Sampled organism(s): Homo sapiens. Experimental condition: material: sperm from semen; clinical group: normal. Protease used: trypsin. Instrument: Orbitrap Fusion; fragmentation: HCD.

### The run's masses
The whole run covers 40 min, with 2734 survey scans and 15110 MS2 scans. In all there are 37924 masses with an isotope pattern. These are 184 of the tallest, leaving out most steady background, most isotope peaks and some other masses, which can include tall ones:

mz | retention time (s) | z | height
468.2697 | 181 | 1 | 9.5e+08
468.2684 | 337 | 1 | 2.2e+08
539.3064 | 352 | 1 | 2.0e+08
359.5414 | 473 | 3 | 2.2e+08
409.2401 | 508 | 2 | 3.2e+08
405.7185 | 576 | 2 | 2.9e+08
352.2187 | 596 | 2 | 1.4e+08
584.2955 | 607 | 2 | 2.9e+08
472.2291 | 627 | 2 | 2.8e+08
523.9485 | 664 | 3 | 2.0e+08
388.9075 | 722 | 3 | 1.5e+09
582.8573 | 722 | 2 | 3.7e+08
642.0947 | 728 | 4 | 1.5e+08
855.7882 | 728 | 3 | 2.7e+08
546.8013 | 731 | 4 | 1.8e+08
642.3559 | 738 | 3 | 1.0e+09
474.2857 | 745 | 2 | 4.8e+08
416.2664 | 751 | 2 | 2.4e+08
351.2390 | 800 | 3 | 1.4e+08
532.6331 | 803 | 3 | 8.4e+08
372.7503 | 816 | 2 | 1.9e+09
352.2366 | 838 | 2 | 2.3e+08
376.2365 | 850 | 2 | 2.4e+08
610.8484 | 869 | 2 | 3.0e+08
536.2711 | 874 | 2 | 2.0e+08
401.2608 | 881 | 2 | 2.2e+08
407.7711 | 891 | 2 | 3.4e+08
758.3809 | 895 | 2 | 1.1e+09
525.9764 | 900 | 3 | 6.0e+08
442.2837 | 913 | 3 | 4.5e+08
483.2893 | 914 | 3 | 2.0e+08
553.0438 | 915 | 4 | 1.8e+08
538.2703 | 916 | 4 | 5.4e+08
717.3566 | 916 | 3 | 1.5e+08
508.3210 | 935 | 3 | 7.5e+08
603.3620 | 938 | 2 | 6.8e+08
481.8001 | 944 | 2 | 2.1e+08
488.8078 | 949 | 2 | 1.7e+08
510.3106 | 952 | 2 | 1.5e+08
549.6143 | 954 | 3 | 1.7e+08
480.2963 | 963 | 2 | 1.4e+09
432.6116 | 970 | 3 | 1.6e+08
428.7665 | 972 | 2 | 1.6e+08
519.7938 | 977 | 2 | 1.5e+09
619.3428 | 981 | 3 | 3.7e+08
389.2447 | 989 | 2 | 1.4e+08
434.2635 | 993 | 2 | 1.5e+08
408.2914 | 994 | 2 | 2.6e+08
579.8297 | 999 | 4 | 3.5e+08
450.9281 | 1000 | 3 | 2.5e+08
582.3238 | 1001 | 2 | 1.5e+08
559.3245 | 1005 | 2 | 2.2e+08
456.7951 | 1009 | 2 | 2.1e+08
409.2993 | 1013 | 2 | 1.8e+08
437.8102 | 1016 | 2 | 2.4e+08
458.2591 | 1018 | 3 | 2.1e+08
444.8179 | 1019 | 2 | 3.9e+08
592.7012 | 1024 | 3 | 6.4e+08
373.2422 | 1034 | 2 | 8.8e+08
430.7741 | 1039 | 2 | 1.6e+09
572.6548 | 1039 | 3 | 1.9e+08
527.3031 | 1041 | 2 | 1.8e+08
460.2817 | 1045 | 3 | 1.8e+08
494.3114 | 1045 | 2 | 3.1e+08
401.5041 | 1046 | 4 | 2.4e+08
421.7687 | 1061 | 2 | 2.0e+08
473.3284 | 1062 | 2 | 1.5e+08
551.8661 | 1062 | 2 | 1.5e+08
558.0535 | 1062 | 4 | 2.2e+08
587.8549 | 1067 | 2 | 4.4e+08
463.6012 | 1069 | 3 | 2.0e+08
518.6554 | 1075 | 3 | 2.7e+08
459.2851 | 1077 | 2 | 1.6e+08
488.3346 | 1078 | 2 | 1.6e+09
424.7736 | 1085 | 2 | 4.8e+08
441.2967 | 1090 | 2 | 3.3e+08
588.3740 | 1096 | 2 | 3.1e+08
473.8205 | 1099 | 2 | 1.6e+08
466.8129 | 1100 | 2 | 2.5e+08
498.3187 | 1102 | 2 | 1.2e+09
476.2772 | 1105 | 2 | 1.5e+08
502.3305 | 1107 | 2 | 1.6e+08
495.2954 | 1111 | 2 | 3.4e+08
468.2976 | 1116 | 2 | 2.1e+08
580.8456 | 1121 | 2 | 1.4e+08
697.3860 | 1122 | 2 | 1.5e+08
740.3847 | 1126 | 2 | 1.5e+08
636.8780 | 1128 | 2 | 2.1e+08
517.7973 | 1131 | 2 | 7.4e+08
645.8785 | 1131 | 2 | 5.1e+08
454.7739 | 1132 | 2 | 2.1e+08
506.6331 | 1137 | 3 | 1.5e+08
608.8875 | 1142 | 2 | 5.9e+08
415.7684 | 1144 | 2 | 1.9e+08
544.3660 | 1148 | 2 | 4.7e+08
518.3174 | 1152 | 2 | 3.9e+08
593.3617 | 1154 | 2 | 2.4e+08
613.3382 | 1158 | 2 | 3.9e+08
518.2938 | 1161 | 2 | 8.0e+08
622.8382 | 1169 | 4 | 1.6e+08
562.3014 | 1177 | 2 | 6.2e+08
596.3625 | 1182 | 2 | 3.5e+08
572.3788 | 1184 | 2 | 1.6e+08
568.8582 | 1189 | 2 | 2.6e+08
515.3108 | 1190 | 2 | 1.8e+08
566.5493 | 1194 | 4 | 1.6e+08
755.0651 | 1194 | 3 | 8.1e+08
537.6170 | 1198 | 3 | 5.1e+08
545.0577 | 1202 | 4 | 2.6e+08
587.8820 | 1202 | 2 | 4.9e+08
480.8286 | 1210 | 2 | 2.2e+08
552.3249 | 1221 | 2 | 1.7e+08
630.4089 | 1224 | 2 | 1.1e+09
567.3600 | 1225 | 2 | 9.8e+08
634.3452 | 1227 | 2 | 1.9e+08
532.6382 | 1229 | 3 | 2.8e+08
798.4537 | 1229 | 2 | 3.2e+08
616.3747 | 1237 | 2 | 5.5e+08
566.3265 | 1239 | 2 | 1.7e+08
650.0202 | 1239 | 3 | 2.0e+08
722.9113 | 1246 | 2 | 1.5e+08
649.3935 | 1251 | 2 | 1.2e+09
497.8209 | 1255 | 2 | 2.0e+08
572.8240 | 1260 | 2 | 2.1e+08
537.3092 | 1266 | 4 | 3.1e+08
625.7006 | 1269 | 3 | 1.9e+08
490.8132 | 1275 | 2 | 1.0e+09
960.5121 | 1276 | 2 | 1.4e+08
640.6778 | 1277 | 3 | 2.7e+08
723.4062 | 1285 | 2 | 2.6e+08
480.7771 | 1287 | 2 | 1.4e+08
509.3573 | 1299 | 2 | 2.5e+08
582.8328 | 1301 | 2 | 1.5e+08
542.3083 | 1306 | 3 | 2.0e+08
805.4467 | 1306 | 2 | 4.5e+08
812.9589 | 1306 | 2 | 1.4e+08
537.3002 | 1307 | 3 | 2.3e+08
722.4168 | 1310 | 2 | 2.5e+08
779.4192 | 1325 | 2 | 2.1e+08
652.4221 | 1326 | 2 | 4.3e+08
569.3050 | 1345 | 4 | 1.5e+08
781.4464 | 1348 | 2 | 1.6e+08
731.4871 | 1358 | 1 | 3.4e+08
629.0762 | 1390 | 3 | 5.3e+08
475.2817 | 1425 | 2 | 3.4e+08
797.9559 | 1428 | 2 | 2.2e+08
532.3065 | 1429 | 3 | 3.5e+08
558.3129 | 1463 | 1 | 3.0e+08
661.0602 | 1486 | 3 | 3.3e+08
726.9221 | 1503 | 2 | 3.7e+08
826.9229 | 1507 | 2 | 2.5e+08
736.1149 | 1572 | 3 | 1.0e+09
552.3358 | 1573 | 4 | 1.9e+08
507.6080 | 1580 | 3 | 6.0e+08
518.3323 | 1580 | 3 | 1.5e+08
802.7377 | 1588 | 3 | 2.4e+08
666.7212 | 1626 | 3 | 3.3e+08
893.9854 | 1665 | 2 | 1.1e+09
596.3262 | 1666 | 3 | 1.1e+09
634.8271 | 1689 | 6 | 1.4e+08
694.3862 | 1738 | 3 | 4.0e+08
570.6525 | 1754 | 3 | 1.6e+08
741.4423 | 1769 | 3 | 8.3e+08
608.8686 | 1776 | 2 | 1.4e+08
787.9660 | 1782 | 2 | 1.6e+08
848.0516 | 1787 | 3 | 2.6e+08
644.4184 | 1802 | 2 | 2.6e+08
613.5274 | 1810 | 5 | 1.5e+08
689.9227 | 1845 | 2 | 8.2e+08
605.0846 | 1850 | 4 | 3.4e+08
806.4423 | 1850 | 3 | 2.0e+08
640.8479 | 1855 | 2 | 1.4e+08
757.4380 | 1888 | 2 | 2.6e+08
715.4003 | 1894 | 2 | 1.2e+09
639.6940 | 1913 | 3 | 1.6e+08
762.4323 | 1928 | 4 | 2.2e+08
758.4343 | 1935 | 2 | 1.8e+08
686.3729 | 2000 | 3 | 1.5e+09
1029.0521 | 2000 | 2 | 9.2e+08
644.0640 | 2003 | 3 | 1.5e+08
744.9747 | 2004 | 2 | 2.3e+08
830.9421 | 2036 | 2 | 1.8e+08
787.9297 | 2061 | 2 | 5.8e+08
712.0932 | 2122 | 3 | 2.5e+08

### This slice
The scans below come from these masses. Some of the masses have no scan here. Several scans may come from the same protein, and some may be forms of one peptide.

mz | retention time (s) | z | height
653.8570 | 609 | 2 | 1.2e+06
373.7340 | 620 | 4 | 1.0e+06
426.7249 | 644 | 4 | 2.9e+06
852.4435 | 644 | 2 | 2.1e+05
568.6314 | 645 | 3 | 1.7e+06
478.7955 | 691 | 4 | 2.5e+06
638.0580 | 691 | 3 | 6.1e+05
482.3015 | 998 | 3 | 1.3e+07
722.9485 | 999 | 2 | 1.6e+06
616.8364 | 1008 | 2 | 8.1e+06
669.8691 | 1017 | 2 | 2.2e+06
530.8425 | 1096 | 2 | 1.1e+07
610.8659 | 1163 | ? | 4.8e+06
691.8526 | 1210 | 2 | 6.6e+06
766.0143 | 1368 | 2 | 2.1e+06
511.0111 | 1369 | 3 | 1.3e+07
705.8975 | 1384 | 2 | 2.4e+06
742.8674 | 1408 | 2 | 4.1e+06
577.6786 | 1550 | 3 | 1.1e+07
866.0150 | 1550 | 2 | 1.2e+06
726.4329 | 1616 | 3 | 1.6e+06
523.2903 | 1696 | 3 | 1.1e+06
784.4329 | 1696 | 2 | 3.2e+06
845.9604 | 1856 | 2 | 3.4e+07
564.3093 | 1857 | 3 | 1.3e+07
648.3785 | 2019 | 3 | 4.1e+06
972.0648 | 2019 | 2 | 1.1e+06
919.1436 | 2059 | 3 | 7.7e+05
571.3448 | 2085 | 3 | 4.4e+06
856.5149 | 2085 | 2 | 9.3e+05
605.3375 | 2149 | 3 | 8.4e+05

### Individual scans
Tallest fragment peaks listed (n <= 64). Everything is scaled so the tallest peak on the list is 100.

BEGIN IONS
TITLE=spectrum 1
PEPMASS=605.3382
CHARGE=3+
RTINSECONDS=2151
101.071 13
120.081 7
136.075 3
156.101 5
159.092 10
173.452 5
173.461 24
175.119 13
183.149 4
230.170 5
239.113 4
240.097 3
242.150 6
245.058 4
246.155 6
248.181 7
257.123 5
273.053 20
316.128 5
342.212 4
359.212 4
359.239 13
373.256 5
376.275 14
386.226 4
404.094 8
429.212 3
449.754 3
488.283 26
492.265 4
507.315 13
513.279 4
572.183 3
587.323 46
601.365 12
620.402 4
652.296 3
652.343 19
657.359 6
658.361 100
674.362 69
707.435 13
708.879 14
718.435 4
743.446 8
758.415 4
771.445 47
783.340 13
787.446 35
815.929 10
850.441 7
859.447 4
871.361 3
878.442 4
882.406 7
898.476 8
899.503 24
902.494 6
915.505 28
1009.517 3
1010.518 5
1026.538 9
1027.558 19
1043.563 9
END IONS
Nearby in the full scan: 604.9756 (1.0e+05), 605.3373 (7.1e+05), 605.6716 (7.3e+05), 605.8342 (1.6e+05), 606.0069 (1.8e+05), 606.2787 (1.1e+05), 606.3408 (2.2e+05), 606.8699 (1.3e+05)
Assignments:
ion	m/z
y(1)+	175.12
y(2)+	246.16
y(3)+	359.24
y(4)+	488.28
y(5)+	674.36
y(6)+	787.45
y(7)+	915.51
y(8)+	1043.56
b(1)+	359.21
b(3)+	587.32
b(4)+	658.36
b(5)+	771.45
b(6)+	899.50
b(7)+	1027.56
y(3)-NH3+	342.21
y(7)-NH3+	898.48
y(8)-NH3+	1026.54
y(8)-H2O++	513.28
a(5)+	743.45
internal-LQ	242.15
internal-QQ	257.12
internal-WE	316.13
internal-IWE	429.21
Imm-Q	101.07
Imm-W	159.09
tag ion	230.17
Leading candidate: (tmt)-ELDALQQIWEIAR (99%)

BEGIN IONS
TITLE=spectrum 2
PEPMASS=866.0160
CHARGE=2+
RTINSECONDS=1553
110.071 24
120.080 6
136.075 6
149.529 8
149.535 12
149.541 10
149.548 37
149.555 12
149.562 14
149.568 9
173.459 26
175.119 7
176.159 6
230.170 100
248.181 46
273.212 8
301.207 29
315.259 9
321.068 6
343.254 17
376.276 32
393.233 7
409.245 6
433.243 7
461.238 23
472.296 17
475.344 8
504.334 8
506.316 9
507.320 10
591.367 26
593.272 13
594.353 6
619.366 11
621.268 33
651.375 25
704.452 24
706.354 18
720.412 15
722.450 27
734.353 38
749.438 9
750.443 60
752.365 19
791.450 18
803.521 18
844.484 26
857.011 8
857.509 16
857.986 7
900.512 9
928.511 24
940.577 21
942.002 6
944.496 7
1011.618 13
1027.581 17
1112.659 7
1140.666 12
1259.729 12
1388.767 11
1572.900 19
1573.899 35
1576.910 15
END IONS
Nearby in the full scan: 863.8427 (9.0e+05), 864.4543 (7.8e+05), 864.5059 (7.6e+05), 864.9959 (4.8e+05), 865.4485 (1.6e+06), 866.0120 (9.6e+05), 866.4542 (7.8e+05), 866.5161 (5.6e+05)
Assignments:
ion	m/z
y(1)+	376.28
y(2)+	504.33
y(3)+	591.37
y(4)+	704.45
y(5)+	803.52
y(6)+	940.58
y(7)+	1011.62
y(7)++	506.32
y(8)+	1112.66
y(9)+	1259.73
y(10)+	1388.77
b(1)+	343.25
b(2)+	472.30
b(3)+	619.37
b(4)+	720.41
b(5)+	791.45
b(6)+	928.51
b(7)+	1027.58
b(8)+	1140.67
a(1)+	315.26
a(6)+	900.51
p-H2O++	857.01
p-NH3++	857.51
Imm-H	110.07
Imm-F	120.08
tag ion	230.17
Leading candidate: (tmt)-LEFTAHVLSQK(tmt) (99%)

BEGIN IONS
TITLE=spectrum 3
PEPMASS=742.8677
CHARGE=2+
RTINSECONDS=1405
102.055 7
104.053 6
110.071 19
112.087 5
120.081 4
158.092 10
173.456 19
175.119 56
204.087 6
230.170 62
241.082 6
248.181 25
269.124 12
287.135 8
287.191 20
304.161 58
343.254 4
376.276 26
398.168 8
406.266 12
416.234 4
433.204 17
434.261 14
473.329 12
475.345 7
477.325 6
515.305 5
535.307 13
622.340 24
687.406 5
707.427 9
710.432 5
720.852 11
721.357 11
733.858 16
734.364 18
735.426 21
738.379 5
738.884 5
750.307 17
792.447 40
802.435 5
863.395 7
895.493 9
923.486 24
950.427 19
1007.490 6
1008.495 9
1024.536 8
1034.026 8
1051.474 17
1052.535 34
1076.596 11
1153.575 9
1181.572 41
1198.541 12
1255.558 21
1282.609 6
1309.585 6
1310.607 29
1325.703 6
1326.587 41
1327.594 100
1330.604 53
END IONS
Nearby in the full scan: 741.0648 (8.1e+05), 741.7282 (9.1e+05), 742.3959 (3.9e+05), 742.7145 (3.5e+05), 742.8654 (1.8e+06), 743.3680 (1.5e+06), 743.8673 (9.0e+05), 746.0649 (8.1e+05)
Assignments:
ion	m/z
y(1)+	175.12
y(2)+	304.16
y(3)+	433.20
y(6)+	750.31
y(7)+	863.40
y(8)+	950.43
y(9)+	1051.47
y(10)+	1198.54
b(1)+	287.19
b(2)+	434.26
b(3)+	535.31
b(4)+	622.34
b(5)+	735.43
b(6)+	792.45
b(7)+	923.49
b(8)+	1052.54
b(9)+	1181.57
b(10)+	1310.61
y(1)-NH3+	158.09
y(2)-NH3+	287.14
a(2)+	406.27
a(5)+	707.43
a(7)+	895.49
a(8)+	1024.54
a(9)+	1153.58
p-H2O++	733.86
Imm-E	102.06
Imm-M	104.05
Imm-R-NH3	112.09
Imm-F	120.08
tag ion	230.17
p-H2O++ isotope	734.36
Leading candidate: (tmt)-GFTSLGMEEER (99%)

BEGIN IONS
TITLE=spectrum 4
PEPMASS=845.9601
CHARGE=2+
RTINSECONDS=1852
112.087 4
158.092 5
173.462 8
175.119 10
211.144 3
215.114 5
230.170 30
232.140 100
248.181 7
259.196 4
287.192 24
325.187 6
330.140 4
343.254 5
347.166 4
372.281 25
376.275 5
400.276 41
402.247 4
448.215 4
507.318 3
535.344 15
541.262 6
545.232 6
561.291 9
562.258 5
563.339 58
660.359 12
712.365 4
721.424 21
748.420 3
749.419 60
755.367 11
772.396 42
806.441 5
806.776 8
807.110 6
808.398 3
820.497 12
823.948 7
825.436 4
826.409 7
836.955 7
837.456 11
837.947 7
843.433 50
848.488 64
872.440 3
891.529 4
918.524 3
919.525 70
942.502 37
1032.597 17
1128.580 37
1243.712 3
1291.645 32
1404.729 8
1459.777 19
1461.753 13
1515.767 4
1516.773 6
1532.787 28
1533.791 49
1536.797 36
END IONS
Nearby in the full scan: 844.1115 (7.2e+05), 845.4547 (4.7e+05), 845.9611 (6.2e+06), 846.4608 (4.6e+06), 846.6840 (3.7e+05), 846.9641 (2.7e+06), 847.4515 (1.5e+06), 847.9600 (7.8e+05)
Assignments:
ion	m/z
y(1)+	175.12
y(2)+	232.14
y(3)+	347.17
y(4)+	448.22
y(5)+	562.26
y(7)+	772.40
y(8)+	843.43
y(9)+	942.50
y(10)+	1128.58
y(11)+	1291.65
y(12)+	1404.73
b(1)+	287.19
b(2)+	400.28
b(3)+	563.34
b(4)+	749.42
b(5)+	848.49
b(6)+	919.53
b(9)+	1243.71
b(11)+	1459.78
y(1)-NH3+	158.09
y(2)-NH3+	215.11
y(3)-NH3+	330.14
y(5)-NH3+	545.23
y(7)-NH3+	755.37
y(8)-NH3+	826.41
a(1)+	259.20
a(2)+	372.28
a(3)+	535.34
a(4)+	721.42
a(5)+	820.50
a(6)+	891.53
p-H2O++	836.96
internal-PL	211.14
internal-PLN	325.19
internal-PLNTD	541.26
Imm-R-NH3	112.09
tag ion	230.17
p-H2O++ isotope	837.46
Leading candidate: (tmt)-GLYWVAPLNTDGR (99%)
Likely interfering peptide: (tmt)-EMAVPDSLLMK(tmt) (2+, m/z 846.48): y(1)+ 376.28, y(2)+ 507.32, b(3)+ 561.29, b(4)+ 660.36, b(6)+ 872.44, y(7)+ 1032.60

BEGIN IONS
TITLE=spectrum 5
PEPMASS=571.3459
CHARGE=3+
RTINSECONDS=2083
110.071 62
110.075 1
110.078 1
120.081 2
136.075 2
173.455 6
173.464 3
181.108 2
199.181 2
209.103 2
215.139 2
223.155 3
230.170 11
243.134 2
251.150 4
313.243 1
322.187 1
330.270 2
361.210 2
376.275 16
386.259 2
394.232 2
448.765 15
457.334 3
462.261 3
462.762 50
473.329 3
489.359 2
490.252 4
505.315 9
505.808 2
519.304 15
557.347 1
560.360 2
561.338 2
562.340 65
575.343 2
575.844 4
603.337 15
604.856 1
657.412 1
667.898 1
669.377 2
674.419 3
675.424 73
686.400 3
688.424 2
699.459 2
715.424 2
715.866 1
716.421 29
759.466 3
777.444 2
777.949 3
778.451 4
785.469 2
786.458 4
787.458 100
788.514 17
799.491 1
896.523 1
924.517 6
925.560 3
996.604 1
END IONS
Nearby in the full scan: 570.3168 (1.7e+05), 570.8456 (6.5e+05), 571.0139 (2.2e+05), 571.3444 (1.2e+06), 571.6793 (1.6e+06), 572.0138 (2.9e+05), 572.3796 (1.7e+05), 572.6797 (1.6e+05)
Assignments:
ion	m/z
y(1)+	376.28
y(2)+	505.32
y(3)+	562.34
y(4)+	675.42
y(5)+	788.51
y(6)+	925.56
y(7)+	996.60
b(1)+	361.21
b(2)+	490.25
b(3)+	603.34
b(4)+	716.42
b(5)+	787.46
b(6)+	924.52
b(6)++	462.76
b(7)++	519.30
b(8)++	575.84
y(4)-H2O+	657.41
y(10)-NH3++	667.90
a(2)+	462.26
a(3)+	575.34
a(4)+	688.42
a(5)+	759.47
a(6)+	896.52
internal-AH-CO	181.11
internal-AH	209.10
internal-EL-CO	215.14
internal-HL-CO	223.16
internal-EL	243.13
internal-HL	251.15
internal-LAH	322.19
Imm-H	110.07
tag ion	230.17
Leading candidate: (tmt)-MELLAHLLGEK(tmt) (99%)

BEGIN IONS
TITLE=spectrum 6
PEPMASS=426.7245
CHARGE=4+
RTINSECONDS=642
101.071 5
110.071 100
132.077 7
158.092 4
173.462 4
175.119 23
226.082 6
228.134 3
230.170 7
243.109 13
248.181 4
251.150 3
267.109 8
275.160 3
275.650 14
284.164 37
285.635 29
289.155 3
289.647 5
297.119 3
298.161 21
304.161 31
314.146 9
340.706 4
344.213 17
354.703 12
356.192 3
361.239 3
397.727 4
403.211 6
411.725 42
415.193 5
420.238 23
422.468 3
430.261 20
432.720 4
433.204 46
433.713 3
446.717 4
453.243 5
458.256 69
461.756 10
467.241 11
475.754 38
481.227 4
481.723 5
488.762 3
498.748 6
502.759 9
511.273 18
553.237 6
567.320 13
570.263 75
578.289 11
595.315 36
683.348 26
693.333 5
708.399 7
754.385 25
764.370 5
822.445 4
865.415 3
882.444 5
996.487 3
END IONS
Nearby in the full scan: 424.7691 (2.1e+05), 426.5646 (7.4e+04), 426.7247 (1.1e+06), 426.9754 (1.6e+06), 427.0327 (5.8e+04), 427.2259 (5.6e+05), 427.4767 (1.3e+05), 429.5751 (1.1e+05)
Assignments:
ion	m/z
y(1)+	175.12
y(2)+	304.16
y(3)+	433.20
y(4)+	570.26
y(4)++	285.64
y(5)+	683.35
y(6)+	754.39
y(7)+	882.44
y(8)+	996.49
y(8)++	498.75
b(1)+	344.21
b(2)+	458.26
b(3)+	595.32
b(3)++	298.16
b(4)+	708.40
b(4)++	354.70
b(5)+	822.45
b(5)++	411.73
b(6)++	475.75
b(7)++	511.27
y(1)-NH3+	158.09
y(3)-H2O+	415.19
y(4)-NH3+	553.24
y(7)-NH3+	865.42
y(7)-H2O++	432.72
b(3)-NH3+	578.29
b(3)-H2O++	289.16
b(3)-NH3++	289.65
b(5)-NH3++	403.21
b(6)-NH3++	467.24
b(7)-NH3++	502.76
a(2)+	430.26
a(3)+	567.32
p-NH3++++	422.47
internal-LN	228.13
internal-NQ	243.11
internal-HL	251.15
internal-HE	267.11
internal-NQA	314.15
internal-LNQ	356.19
Imm-Q	101.07
Imm-H	110.07
tag ion	230.17
Leading candidate: (tmt)-NNHLNQAIHEER (99%)

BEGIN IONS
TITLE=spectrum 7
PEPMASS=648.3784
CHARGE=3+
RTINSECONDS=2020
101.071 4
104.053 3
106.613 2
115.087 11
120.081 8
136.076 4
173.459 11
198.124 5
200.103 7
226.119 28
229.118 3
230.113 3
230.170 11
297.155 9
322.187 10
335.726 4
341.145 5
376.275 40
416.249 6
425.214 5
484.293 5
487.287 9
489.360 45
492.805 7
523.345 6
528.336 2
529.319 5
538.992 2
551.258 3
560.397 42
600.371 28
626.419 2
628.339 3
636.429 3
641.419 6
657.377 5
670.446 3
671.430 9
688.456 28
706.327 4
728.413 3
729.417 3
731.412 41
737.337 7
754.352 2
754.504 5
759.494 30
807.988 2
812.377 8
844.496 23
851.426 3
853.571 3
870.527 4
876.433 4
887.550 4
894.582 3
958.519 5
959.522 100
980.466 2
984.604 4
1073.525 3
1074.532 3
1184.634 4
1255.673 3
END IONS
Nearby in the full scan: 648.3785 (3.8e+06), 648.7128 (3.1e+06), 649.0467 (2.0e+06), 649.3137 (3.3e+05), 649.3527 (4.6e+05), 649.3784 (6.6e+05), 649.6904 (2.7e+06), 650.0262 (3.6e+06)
Assignments:
ion	m/z
y(1)+	376.28
y(2)+	489.36
y(3)+	560.40
y(4)+	688.46
y(5)+	759.49
y(6)+	887.55
y(7)+	984.60
y(7)++	492.81
b(1)+	416.25
b(2)+	487.29
b(3)+	600.37
b(4)+	731.41
b(5)+	844.50
b(6)+	959.52
b(8)+	1184.63
b(9)+	1255.67
y(4)-H2O+	670.45
y(4)-NH3+	671.43
y(6)-NH3+	870.53
y(7)-NH3++	484.29
internal-PQ-CO	198.12
internal-QA	200.10
internal-PQ	226.12
internal-ID	229.12
internal-PQA	297.16
internal-DPQ	341.15
internal-PQAQ	425.21
Imm-Q	101.07
Imm-M	104.05
tag ion	230.17
Leading candidate: (tmt)-WALMIDPQAQALK(tmt) (99%)

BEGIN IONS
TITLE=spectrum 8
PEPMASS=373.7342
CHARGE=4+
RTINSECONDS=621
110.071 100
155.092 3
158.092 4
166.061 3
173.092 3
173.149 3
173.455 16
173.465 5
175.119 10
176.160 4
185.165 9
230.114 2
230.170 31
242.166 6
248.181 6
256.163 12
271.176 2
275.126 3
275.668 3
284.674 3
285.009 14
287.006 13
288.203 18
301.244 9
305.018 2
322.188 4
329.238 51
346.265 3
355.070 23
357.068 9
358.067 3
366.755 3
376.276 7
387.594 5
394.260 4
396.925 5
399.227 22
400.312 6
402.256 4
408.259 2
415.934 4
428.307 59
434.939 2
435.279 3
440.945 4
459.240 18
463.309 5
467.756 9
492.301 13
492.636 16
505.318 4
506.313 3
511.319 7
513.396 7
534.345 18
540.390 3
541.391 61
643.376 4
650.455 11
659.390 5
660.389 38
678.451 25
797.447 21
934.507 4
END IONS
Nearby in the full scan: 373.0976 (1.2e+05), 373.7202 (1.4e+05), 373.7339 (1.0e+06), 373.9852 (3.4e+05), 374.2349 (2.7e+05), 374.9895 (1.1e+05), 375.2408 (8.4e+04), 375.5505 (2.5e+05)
Assignments: none made
Leading candidate: no peptide assigned

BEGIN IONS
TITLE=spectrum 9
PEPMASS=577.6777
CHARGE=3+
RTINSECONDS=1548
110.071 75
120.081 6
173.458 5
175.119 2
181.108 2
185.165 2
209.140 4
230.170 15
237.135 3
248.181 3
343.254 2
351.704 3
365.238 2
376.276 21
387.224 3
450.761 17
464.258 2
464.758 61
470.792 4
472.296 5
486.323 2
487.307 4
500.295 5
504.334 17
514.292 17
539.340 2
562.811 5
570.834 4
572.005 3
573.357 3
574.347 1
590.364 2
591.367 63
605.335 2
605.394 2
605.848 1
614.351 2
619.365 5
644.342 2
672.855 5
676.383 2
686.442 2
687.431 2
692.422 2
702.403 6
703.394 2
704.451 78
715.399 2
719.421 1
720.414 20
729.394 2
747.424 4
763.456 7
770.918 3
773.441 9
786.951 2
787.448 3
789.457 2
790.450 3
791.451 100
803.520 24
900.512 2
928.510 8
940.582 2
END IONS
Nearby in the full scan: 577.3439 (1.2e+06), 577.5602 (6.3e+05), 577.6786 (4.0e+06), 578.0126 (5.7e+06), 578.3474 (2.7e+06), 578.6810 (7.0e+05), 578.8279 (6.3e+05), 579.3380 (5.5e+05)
Same neutral mass as scan 2, at another charge and at about the same time. The peaks in common include that scan's b(5)+, b(6)+, y(1)+, y(2)+, y(3)+, y(4)+, y(5)+ and y(6)+.
Assignments:
ion	m/z
y(1)+	376.28
y(2)+	504.33
y(3)+	591.37
y(4)+	704.45
y(5)+	803.52
y(6)+	940.58
y(6)++	470.79
b(1)+	343.25
b(2)+	472.30
b(3)+	619.37
b(4)+	720.41
b(5)+	791.45
b(6)+	928.51
b(6)++	464.76
b(7)++	514.29
b(8)++	570.83
b(9)++	614.35
y(2)-H2O+	486.32
y(2)-NH3+	487.31
y(3)-H2O+	573.36
y(4)-H2O+	686.44
y(4)-NH3+	687.43
b(4)-H2O+	702.40
b(5)-H2O+	773.44
a(4)+	692.42
a(5)+	763.46
a(6)+	900.51
p-NH3+++	572.01
internal-HV-CO	209.14
internal-HV	237.14
Imm-H	110.07
Imm-F	120.08
tag ion	230.17
Leading candidate: (tmt)-LEFTAHVLSQK(tmt) (99%)

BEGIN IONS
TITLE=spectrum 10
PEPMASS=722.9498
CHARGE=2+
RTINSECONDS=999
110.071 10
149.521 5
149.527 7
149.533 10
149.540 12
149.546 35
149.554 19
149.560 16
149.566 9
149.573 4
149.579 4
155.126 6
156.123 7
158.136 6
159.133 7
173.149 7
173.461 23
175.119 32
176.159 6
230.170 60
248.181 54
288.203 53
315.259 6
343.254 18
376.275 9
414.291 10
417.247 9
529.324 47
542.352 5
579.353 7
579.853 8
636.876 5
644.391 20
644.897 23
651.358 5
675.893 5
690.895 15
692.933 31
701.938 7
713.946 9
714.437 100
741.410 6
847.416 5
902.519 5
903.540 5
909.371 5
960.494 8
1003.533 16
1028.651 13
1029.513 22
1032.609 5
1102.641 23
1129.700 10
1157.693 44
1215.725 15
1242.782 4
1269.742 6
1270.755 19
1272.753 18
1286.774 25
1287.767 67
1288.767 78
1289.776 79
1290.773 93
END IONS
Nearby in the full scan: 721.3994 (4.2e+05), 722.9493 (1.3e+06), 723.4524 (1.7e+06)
Assignments:
ion	m/z
y(1)+	175.12
y(2)+	288.20
y(3)+	417.25
y(5)+	903.54
y(7)+	1102.64
b(1)+	343.25
b(2)+	414.29
b(3)+	542.35
b(5)+	1028.65
b(6)+	1157.69
b(6)++	579.35
a(1)+	315.26
a(6)+	1129.70
p-H2O++	713.95
p-NH3++	714.44
tag ion	230.17
b(6)++ isotope	579.85
Leading candidate: (tmt)-LAQK(tmt)EELR (99%)

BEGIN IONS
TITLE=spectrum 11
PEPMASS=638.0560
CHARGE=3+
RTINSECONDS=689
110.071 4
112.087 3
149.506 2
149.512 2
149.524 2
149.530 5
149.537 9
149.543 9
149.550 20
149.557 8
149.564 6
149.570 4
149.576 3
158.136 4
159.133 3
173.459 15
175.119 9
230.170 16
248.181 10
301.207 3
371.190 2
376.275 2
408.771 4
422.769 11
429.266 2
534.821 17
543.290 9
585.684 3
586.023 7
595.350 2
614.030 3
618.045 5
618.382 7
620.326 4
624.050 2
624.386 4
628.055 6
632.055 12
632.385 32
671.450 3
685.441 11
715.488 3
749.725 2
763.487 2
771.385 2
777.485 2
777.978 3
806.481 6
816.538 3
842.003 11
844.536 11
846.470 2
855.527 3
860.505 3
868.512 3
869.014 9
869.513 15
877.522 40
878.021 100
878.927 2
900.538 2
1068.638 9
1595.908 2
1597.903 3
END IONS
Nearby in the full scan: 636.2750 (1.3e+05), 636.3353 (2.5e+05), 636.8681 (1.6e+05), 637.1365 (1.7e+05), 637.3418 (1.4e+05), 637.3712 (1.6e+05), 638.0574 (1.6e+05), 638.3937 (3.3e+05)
Assignments:
ion	m/z
y(1)+	175.12
y(5)+	543.29
y(6)+	900.54
y(8)+	1068.64
y(8)++	534.82
y(10)++	777.98
y(11)++	806.48
b(1)+	301.21
b(3)+	715.49
b(4)+	844.54
b(4)++	422.77
b(7)++	685.44
b(9)++	777.49
a(4)+	816.54
p-H2O+++	632.06
p-NH3+++	632.39
Imm-R-NH3	112.09
tag ion	230.17
Leading candidate: (tmt)-AGK(tmt)EPAK(tmt)PSPSR (99%)

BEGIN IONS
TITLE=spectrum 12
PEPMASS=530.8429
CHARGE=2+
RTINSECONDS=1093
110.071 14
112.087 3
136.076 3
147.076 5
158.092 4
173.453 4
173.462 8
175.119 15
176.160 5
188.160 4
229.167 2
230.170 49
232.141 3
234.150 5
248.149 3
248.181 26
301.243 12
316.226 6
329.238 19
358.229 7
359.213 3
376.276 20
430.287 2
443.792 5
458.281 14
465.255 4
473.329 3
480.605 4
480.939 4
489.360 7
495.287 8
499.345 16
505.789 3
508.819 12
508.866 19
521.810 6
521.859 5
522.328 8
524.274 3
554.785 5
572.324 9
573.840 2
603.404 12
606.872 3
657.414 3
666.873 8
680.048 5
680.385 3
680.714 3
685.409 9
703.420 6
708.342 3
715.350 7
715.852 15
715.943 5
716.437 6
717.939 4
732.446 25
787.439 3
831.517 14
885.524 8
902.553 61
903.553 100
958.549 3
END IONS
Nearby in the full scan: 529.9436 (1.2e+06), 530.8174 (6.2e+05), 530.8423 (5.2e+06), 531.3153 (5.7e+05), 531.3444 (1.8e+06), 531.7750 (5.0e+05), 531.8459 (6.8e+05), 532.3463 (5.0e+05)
Assignments: none made
Leading candidate: no peptide assigned

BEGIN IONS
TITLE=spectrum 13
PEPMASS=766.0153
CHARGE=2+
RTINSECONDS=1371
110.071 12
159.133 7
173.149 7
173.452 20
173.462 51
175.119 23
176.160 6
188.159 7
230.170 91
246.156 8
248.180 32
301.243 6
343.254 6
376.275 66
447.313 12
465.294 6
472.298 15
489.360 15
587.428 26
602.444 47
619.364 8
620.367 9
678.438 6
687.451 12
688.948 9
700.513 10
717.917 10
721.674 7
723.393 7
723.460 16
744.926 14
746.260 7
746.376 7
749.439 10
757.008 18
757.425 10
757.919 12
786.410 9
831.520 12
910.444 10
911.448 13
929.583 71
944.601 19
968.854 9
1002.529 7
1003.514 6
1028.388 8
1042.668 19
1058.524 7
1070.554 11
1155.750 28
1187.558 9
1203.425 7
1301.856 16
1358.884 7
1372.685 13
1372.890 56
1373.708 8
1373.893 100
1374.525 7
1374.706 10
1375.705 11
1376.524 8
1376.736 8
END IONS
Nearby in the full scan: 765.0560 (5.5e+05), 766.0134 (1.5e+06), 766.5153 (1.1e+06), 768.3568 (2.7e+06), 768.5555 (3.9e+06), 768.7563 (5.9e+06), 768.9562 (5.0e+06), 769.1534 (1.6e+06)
Assignments:
ion	m/z
y(1)+	376.28
y(2)+	489.36
y(3)+	602.44
y(5)+	831.52
y(6)+	944.60
b(1)+	587.43
b(2)+	700.51
b(4)+	929.58
b(4)++	465.29
b(5)+	1042.67
b(6)+	1155.75
p-H2O++	757.01
tag ion	230.17
Leading candidate: (tmt)-K(tmt)LNDLIK(tmt) (85%); or (tmt)-K(tmt)LNDLLK(tmt) (10%)

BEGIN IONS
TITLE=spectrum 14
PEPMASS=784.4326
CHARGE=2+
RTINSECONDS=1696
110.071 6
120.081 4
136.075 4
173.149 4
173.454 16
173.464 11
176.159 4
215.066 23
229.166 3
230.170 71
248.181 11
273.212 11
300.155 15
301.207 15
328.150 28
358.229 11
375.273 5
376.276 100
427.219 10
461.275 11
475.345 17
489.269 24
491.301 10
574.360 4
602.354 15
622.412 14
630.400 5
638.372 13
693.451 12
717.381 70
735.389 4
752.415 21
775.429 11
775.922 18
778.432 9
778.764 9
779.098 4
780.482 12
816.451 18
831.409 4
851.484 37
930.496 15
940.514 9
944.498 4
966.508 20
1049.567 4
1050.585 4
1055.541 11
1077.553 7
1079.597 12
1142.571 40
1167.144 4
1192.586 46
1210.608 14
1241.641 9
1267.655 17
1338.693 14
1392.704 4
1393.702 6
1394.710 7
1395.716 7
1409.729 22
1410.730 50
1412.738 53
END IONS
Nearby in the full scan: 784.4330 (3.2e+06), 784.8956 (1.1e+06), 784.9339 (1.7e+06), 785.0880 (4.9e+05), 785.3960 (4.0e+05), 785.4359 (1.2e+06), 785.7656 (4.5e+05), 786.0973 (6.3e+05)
Assignments:
ion	m/z
y(1)+	376.28
y(2)+	491.30
y(3)+	638.37
y(4)+	752.42
y(5)+	851.48
y(6)+	966.51
y(7)+	1079.60
y(9)+	1267.66
b(1)+	301.21
b(2)+	358.23
b(3)+	489.27
b(4)+	602.35
b(5)+	717.38
b(6)+	816.45
b(7)+	930.50
b(8)+	1077.55
b(9)+	1192.59
y(4)-NH3+	735.39
a(1)+	273.21
a(3)+	461.28
a(4)+	574.36
a(8)+	1049.57
p-H2O++	775.43
p-NH3++	775.92
Imm-F	120.08
tag ion	230.17
Leading candidate: (tmt)-AGMLDVNFDK(tmt) (99%)

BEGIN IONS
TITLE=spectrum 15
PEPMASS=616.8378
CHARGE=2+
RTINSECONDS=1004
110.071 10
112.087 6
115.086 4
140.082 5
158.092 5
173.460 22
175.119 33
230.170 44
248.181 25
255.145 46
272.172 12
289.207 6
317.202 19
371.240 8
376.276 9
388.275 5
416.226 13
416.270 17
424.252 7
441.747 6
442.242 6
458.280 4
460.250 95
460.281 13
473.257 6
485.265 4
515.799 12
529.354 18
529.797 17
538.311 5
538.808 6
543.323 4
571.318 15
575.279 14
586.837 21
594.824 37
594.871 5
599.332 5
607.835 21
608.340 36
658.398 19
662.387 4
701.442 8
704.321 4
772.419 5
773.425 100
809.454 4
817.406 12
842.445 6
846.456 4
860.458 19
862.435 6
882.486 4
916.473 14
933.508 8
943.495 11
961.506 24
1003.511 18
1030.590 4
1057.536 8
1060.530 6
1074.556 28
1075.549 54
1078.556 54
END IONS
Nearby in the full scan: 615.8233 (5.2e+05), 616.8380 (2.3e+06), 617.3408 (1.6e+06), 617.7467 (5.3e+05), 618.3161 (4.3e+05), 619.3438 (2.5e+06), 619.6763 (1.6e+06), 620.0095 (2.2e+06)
Assignments:
ion	m/z
y(1)+	175.12
y(2)+	272.17
y(4)+	460.25
y(5)+	575.28
y(6)+	704.32
y(7)+	817.41
y(8)+	916.47
b(1)+	317.20
b(2)+	416.27
b(3)+	529.35
b(4)+	658.40
b(5)+	773.43
b(6)+	860.46
b(7)+	961.51
y(1)-NH3+	158.09
y(2)-NH3+	255.15
y(4)-H2O+	442.24
b(6)-H2O+	842.45
b(7)-H2O+	943.50
a(1)+	289.21
a(2)+	388.28
a(7)+	933.51
p-H2O++	607.84
Imm-R-NH3	112.09
tag ion	230.17
Leading candidate: (tmt)-SVLEDSTPR (99%)

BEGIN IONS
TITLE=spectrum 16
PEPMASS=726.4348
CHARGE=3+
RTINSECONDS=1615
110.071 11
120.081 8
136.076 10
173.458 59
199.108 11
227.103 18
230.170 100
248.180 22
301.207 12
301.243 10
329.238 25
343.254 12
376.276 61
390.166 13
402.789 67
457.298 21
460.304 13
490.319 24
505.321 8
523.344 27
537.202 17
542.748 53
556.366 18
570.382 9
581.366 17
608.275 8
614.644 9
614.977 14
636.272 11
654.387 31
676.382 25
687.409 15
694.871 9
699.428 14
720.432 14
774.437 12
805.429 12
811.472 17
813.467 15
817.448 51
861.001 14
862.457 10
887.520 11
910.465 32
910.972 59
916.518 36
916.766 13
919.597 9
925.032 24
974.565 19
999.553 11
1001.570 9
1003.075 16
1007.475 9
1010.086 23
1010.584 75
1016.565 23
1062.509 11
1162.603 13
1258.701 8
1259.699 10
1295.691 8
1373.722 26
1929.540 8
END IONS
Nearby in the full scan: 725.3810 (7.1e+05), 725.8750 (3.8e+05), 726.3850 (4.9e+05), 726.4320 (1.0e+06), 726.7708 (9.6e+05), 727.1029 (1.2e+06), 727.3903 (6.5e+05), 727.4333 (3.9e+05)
Assignments:
ion	m/z
y(1)+	376.28
y(3)++	402.79
y(4)+	919.60
y(4)++	460.30
y(6)++	581.37
y(10)++	811.47
y(11)++	861.00
y(12)++	925.03
b(1)+	329.24
b(2)+	457.30
b(3)+	556.37
b(4)+	687.41
b(5)+	774.44
b(6)+	887.52
b(7)+	1016.57
b(9)+	1258.70
b(10)+	1373.72
y(12)-NH3++	916.52
a(1)+	301.24
p-H2O+++	720.43
tag ion	230.17
b(9)+ isotope	1259.70
Leading candidate: (tmt)-VQVMSLELEDAK(tmt)K(tmt) (99%)

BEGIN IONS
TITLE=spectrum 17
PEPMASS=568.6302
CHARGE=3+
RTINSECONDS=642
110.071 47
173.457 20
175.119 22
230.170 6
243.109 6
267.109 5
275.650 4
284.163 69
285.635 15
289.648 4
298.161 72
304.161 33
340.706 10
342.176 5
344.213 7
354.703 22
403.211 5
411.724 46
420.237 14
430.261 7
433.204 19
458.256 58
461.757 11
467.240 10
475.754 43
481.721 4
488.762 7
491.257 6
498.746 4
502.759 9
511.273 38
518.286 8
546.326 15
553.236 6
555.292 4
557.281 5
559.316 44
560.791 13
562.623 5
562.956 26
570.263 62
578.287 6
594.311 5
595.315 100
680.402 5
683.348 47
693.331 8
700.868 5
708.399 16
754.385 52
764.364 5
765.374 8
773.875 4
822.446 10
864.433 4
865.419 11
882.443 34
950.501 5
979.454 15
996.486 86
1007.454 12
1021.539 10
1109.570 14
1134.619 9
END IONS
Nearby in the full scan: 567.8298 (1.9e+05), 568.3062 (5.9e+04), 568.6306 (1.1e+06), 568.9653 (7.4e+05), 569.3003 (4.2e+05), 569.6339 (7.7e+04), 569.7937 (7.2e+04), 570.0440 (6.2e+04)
Same neutral mass as scan 6, at another charge and at about the same time. The peaks in common include that scan's y(3)+, y(4)+, y(4)++, y(5)+, y(6)+, y(7)+, y(8)+ and y(8)++.
Assignments:
ion	m/z
y(1)+	175.12
y(2)+	304.16
y(3)+	433.20
y(4)+	570.26
y(4)++	285.64
y(5)+	683.35
y(5)++	342.18
y(6)+	754.39
y(7)+	882.44
y(8)+	996.49
y(8)++	498.75
y(9)+	1109.57
y(9)++	555.29
b(1)+	344.21
b(2)+	458.26
b(3)+	595.32
b(3)++	298.16
b(4)+	708.40
b(4)++	354.70
b(5)+	822.45
b(5)++	411.72
b(6)+	950.50
b(6)++	475.75
b(7)+	1021.54
b(7)++	511.27
b(8)+	1134.62
b(10)++	700.87
y(4)-NH3+	553.24
y(7)-H2O+	864.43
y(7)-NH3+	865.42
y(8)-NH3+	979.45
b(3)-NH3+	578.29
b(3)-NH3++	289.65
b(5)-NH3++	403.21
b(6)-NH3++	467.24
b(7)-NH3++	502.76
a(2)+	430.26
a(4)+	680.40
p-H2O+++	562.62
p-NH3+++	562.96
internal-NQ	243.11
internal-HE	267.11
Imm-H	110.07
tag ion	230.17
Leading candidate: (tmt)-NNHLNQAIHEER (99%)

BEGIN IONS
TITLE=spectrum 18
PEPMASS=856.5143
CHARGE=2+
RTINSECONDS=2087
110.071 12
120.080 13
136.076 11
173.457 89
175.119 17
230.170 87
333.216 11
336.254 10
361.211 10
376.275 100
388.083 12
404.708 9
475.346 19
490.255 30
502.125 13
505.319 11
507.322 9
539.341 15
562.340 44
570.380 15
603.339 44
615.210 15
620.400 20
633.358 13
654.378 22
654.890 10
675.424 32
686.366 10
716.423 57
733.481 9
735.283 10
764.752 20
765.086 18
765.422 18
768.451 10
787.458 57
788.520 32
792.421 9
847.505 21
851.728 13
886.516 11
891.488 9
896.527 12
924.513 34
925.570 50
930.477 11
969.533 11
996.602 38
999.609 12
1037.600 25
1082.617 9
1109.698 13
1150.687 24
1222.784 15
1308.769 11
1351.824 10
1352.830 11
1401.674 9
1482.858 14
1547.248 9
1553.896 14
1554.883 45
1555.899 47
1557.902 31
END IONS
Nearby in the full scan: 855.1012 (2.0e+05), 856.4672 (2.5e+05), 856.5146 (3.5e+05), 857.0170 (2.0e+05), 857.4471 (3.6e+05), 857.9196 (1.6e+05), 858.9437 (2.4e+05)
The same neutral mass as scan 5, at another charge and at about the same time. Recurring here: scan 5's b(6)+, y(1)+, y(2)+, y(3)+, y(4)+, y(5)+, y(6)+ and y(7)+.
Assignments:
ion	m/z
y(1)+	376.28
y(2)+	505.32
y(3)+	562.34
y(4)+	675.42
y(5)+	788.52
y(6)+	925.57
y(7)+	996.60
y(8)+	1109.70
y(9)+	1222.78
y(10)+	1351.82
b(1)+	361.21
b(2)+	490.26
b(3)+	603.34
b(4)+	716.42
b(5)+	787.46
b(6)+	924.51
b(7)+	1037.60
b(8)+	1150.69
a(1)+	333.22
a(6)+	896.53
p-H2O++	847.51
Imm-H	110.07
tag ion	230.17
y(10)+ isotope	1352.83
Leading candidate: (tmt)-MELLAHLLGEK(tmt) (99%)

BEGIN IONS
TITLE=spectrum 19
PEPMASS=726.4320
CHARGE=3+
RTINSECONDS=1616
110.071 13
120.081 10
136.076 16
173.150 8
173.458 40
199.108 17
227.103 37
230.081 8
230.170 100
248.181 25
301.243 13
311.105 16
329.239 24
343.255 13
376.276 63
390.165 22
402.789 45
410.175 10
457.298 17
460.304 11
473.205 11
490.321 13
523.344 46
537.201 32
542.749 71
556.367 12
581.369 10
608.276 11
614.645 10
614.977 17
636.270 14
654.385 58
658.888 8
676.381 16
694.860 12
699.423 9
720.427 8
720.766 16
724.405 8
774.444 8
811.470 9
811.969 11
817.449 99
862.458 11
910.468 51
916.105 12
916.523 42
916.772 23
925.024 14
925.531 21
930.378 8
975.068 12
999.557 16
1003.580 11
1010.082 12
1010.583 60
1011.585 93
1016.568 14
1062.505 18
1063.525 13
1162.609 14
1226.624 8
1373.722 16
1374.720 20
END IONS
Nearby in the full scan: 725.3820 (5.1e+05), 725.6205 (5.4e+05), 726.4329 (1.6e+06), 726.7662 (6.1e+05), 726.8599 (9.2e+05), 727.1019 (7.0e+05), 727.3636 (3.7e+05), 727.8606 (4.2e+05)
Same precursor as scan 16 and at about the same time. Shared peaks include scan 16's b(7)+, b(10)+, y(1)+, y(3)++, y(4)++, y(6)++, y(10)++ and y(12)++.
Assignments:
ion	m/z
y(1)+	376.28
y(3)++	402.79
y(4)++	460.30
y(6)++	581.37
y(10)++	811.47
y(12)++	925.02
b(1)+	329.24
b(2)+	457.30
b(3)+	556.37
b(5)+	774.44
b(7)+	1016.57
b(10)+	1373.72
y(12)-NH3++	916.52
b(7)-NH3+	999.56
a(1)+	301.24
p-H2O+++	720.43
p-NH3+++	720.77
tag ion	230.17
y(10)++ isotope	811.97
y(12)++ isotope	925.53
b(10)+ isotope	1374.72
Leading candidate: (tmt)-VQVMSLELEDAK(tmt)K(tmt) (99%)

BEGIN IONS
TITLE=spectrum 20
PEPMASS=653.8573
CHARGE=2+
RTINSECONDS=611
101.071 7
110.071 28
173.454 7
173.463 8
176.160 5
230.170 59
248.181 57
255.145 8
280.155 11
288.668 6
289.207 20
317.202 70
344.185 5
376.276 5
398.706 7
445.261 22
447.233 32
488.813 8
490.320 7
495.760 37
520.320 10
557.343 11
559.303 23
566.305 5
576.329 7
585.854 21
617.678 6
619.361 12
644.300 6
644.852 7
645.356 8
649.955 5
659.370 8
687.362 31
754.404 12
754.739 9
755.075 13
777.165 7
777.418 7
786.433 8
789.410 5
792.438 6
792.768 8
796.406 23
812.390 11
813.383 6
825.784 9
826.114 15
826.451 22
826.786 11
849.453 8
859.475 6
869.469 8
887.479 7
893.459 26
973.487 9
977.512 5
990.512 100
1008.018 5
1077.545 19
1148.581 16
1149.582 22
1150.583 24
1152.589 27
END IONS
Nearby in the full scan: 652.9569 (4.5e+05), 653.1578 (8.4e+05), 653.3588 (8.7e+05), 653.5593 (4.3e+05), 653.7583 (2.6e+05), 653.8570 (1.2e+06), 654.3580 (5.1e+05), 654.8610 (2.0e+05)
Assignments:
ion	m/z
y(9)+	796.41
y(9)++	398.71
y(10)+	893.46
y(10)++	447.23
y(11)+	990.51
y(11)++	495.76
b(1)+	317.20
y(2)-NH3+	255.15
y(11)-NH3+	973.49
a(1)+	289.21
p-H2O++	644.85
Imm-Q	101.07
tag ion	230.17
p-H2O++ isotope	645.36
Leading candidate: (tmt)-SPPPGAQGGGPR (55%)

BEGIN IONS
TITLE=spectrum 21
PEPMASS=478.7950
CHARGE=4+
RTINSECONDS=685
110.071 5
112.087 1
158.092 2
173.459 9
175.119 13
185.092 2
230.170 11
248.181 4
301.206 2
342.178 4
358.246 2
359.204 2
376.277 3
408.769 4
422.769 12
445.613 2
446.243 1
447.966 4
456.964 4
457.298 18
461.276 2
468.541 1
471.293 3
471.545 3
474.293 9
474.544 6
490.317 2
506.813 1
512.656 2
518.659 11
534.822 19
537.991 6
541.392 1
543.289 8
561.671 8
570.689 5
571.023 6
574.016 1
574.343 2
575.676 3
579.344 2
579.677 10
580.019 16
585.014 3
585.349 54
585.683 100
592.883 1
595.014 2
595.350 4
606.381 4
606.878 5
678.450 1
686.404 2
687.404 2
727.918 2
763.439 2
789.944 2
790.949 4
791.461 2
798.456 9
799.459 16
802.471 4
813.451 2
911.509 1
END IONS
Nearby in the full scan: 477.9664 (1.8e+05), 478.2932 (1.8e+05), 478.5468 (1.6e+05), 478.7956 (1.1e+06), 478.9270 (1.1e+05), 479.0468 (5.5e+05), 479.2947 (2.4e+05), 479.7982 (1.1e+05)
Same neutral mass as scan 11, at another charge and at about the same time. Recurring here: that scan's b(1)+, b(4)++, y(1)+, y(5)+ and y(8)++.
Assignments:
ion	m/z
y(1)+	175.12
y(3)+	359.20
y(5)+	543.29
y(8)++	534.82
y(11)+++	537.99
b(1)+	301.21
b(3)++	358.25
b(4)++	422.77
b(5)++	471.29
b(6)++	506.81
b(7)+++	457.30
b(9)+++	518.66
b(11)+++	580.02
y(1)-NH3+	158.09
y(3)-NH3+	342.18
p-H2O++++	474.29
Imm-R-NH3	112.09
tag ion	230.17
p-H2O++++ isotope	474.54
Leading candidate: (tmt)-AGK(tmt)EPAK(tmt)PSPSR (99%)

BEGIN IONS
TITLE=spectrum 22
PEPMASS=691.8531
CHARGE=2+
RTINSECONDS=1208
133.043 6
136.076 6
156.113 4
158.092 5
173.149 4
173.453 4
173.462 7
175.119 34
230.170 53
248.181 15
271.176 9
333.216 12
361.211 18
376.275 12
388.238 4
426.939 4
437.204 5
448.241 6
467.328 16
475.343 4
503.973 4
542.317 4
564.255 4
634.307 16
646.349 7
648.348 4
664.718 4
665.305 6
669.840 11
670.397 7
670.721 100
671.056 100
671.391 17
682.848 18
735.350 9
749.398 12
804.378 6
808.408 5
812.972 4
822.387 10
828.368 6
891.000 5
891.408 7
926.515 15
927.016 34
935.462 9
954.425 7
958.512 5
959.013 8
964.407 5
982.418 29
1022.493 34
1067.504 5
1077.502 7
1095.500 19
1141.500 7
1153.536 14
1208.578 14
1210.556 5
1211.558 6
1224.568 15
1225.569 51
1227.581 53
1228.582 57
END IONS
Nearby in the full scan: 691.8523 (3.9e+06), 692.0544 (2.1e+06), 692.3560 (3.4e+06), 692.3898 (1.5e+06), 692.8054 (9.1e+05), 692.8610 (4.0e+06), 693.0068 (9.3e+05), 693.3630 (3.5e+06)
Assignments:
ion	m/z
y(1)+	175.12
y(5)+	648.35
y(6)+	749.40
y(8)+	935.46
y(9)+	1022.49
b(1)+	361.21
b(2)+	448.24
b(4)+	634.31
b(5)+	735.35
b(6)+	822.39
b(7)+	982.42
b(8)+	1095.50
b(9)+	1208.58
y(1)-NH3+	158.09
y(2)-NH3+	271.18
b(6)-H2O+	804.38
b(7)-H2O+	964.41
a(1)+	333.22
a(7)+	954.43
a(8)+	1067.50
p-H2O++	682.85
Imm-C(cam)	133.04
tag ion	230.17
Leading candidate: (tmt)-MSGETSC(cam)ILR (99%)

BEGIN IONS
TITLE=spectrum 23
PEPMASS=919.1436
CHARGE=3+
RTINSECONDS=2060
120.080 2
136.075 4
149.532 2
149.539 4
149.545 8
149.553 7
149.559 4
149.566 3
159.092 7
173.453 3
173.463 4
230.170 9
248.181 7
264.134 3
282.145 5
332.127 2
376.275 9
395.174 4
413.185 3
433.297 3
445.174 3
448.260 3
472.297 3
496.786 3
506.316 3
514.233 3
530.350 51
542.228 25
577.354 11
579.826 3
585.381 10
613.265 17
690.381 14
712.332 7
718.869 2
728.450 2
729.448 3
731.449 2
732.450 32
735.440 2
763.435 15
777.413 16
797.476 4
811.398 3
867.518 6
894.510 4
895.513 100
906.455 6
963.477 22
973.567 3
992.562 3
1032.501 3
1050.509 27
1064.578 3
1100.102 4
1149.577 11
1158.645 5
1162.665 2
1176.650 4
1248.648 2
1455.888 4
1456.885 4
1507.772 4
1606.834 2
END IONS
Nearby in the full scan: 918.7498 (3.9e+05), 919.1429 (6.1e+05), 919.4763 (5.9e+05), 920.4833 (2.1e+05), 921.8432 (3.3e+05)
Assignments:
ion	m/z
y(1)+	376.28
y(2)+	433.30
y(3)+	530.35
y(4)+	690.38
y(5)+	777.41
y(6)+	906.46
y(7)+	963.48
y(8)+	1050.51
y(9)+	1149.58
y(10)+	1248.65
b(2)+	472.30
b(3)+	585.38
b(4)+	732.45
b(5)+	895.51
b(6)+	992.56
b(8)+	1176.65
b(11)+	1507.77
b(12)+	1606.83
y(8)-H2O+	1032.50
b(8)-H2O+	1158.65
a(5)+	867.52
internal-PPS-H2O	264.13
internal-PPS	282.15
internal-MEA	332.13
internal-PPSM	413.19
internal-PSME	445.17
internal-PPSME	542.23
internal-PPSMEA	613.27
Imm-F	120.08
Imm-Y	136.08
tag ion	230.17
Leading candidate: (tmt)-ELLFYPPSMEAVVSGESC(cam)PGK(tmt) (99%)

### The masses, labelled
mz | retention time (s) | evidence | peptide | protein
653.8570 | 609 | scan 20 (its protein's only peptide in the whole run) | (tmt)-SPPPGAQGGGPR (uncertain) | C11orf42, if the peptide is right (rests on one peptide)
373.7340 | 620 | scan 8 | unlabelled | -
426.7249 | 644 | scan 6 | (tmt)-NNHLNQAIHEER | RALBP1
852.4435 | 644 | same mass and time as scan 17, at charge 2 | (tmt)-NNHLNQAIHEER | RALBP1
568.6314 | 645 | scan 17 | (tmt)-NNHLNQAIHEER | RALBP1
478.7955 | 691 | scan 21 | (tmt)-AGK(tmt)EPAK(tmt)PSPSR | RALBP1
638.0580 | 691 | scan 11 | (tmt)-AGK(tmt)EPAK(tmt)PSPSR | RALBP1
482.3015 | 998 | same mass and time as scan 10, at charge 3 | (tmt)-LAQK(tmt)EELR | DNAH2
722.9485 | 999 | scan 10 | (tmt)-LAQK(tmt)EELR | DNAH2
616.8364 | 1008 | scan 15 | (tmt)-SVLEDSTPR | DNAH2
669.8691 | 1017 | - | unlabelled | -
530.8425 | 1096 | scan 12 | unlabelled | -
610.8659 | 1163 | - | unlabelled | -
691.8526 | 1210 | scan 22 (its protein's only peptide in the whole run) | (tmt)-MSGETSC(cam)ILR | SLCO6A1 (rests on one peptide)
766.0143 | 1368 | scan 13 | (tmt)-K(tmt)LNDLIK(tmt) | EHD1 (or a close relative)
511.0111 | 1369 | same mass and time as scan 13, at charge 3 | (tmt)-K(tmt)LNDLIK(tmt) | EHD1 (or a close relative)
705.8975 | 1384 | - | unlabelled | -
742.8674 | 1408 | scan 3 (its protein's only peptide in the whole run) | (tmt)-GFTSLGMEEER | COG3 (rests on one peptide)
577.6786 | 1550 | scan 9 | (tmt)-LEFTAHVLSQK(tmt) | OLFM4
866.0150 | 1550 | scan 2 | (tmt)-LEFTAHVLSQK(tmt) | OLFM4
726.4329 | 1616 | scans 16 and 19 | (tmt)-VQVMSLELEDAK(tmt)K(tmt) | DNAH2
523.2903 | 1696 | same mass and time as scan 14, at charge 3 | (tmt)-AGMLDVNFDK(tmt) | DNAH2
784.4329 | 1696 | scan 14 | (tmt)-AGMLDVNFDK(tmt) | DNAH2
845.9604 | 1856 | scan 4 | (tmt)-GLYWVAPLNTDGR | OLFM4
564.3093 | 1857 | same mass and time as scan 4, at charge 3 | (tmt)-GLYWVAPLNTDGR | OLFM4
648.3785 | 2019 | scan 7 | (tmt)-WALMIDPQAQALK(tmt) | DNAH2
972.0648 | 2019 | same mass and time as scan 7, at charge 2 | (tmt)-WALMIDPQAQALK(tmt) | DNAH2
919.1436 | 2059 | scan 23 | (tmt)-ELLFYPPSMEAVVSGESC(cam)PGK(tmt) | NOMO1 (or a close relative)
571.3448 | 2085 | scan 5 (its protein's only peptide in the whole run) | (tmt)-MELLAHLLGEK(tmt) | GSTK1 (rests on one peptide)
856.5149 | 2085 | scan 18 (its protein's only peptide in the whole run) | (tmt)-MELLAHLLGEK(tmt) | GSTK1 (rests on one peptide)
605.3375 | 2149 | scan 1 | (tmt)-ELDALQQIWEIAR | DNAH2

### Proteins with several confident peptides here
- Scans 1, 7, 10, 14, 15, 16 and 19: 6 peptides of Dynein axonemal heavy chain 2 (DNAH2, Q9P225). These scans cover residues 626-635, 1226-1238, 3021-3033, 3259-3266, 3391-3403 and 3826-3834 of its 4427 residues.
- Scans 2, 4 and 9: 2 peptides of Olfactomedin-4 (OLFM4, Q6UX06). These scans cover residues 102-112 and 286-298 of its 510 residues.
- Scans 6, 11, 17 and 21: 2 peptides of RalA-binding protein 1 (RALBP1, Q15311). These scans cover residues 570-581 and 637-648 of its 655 residues.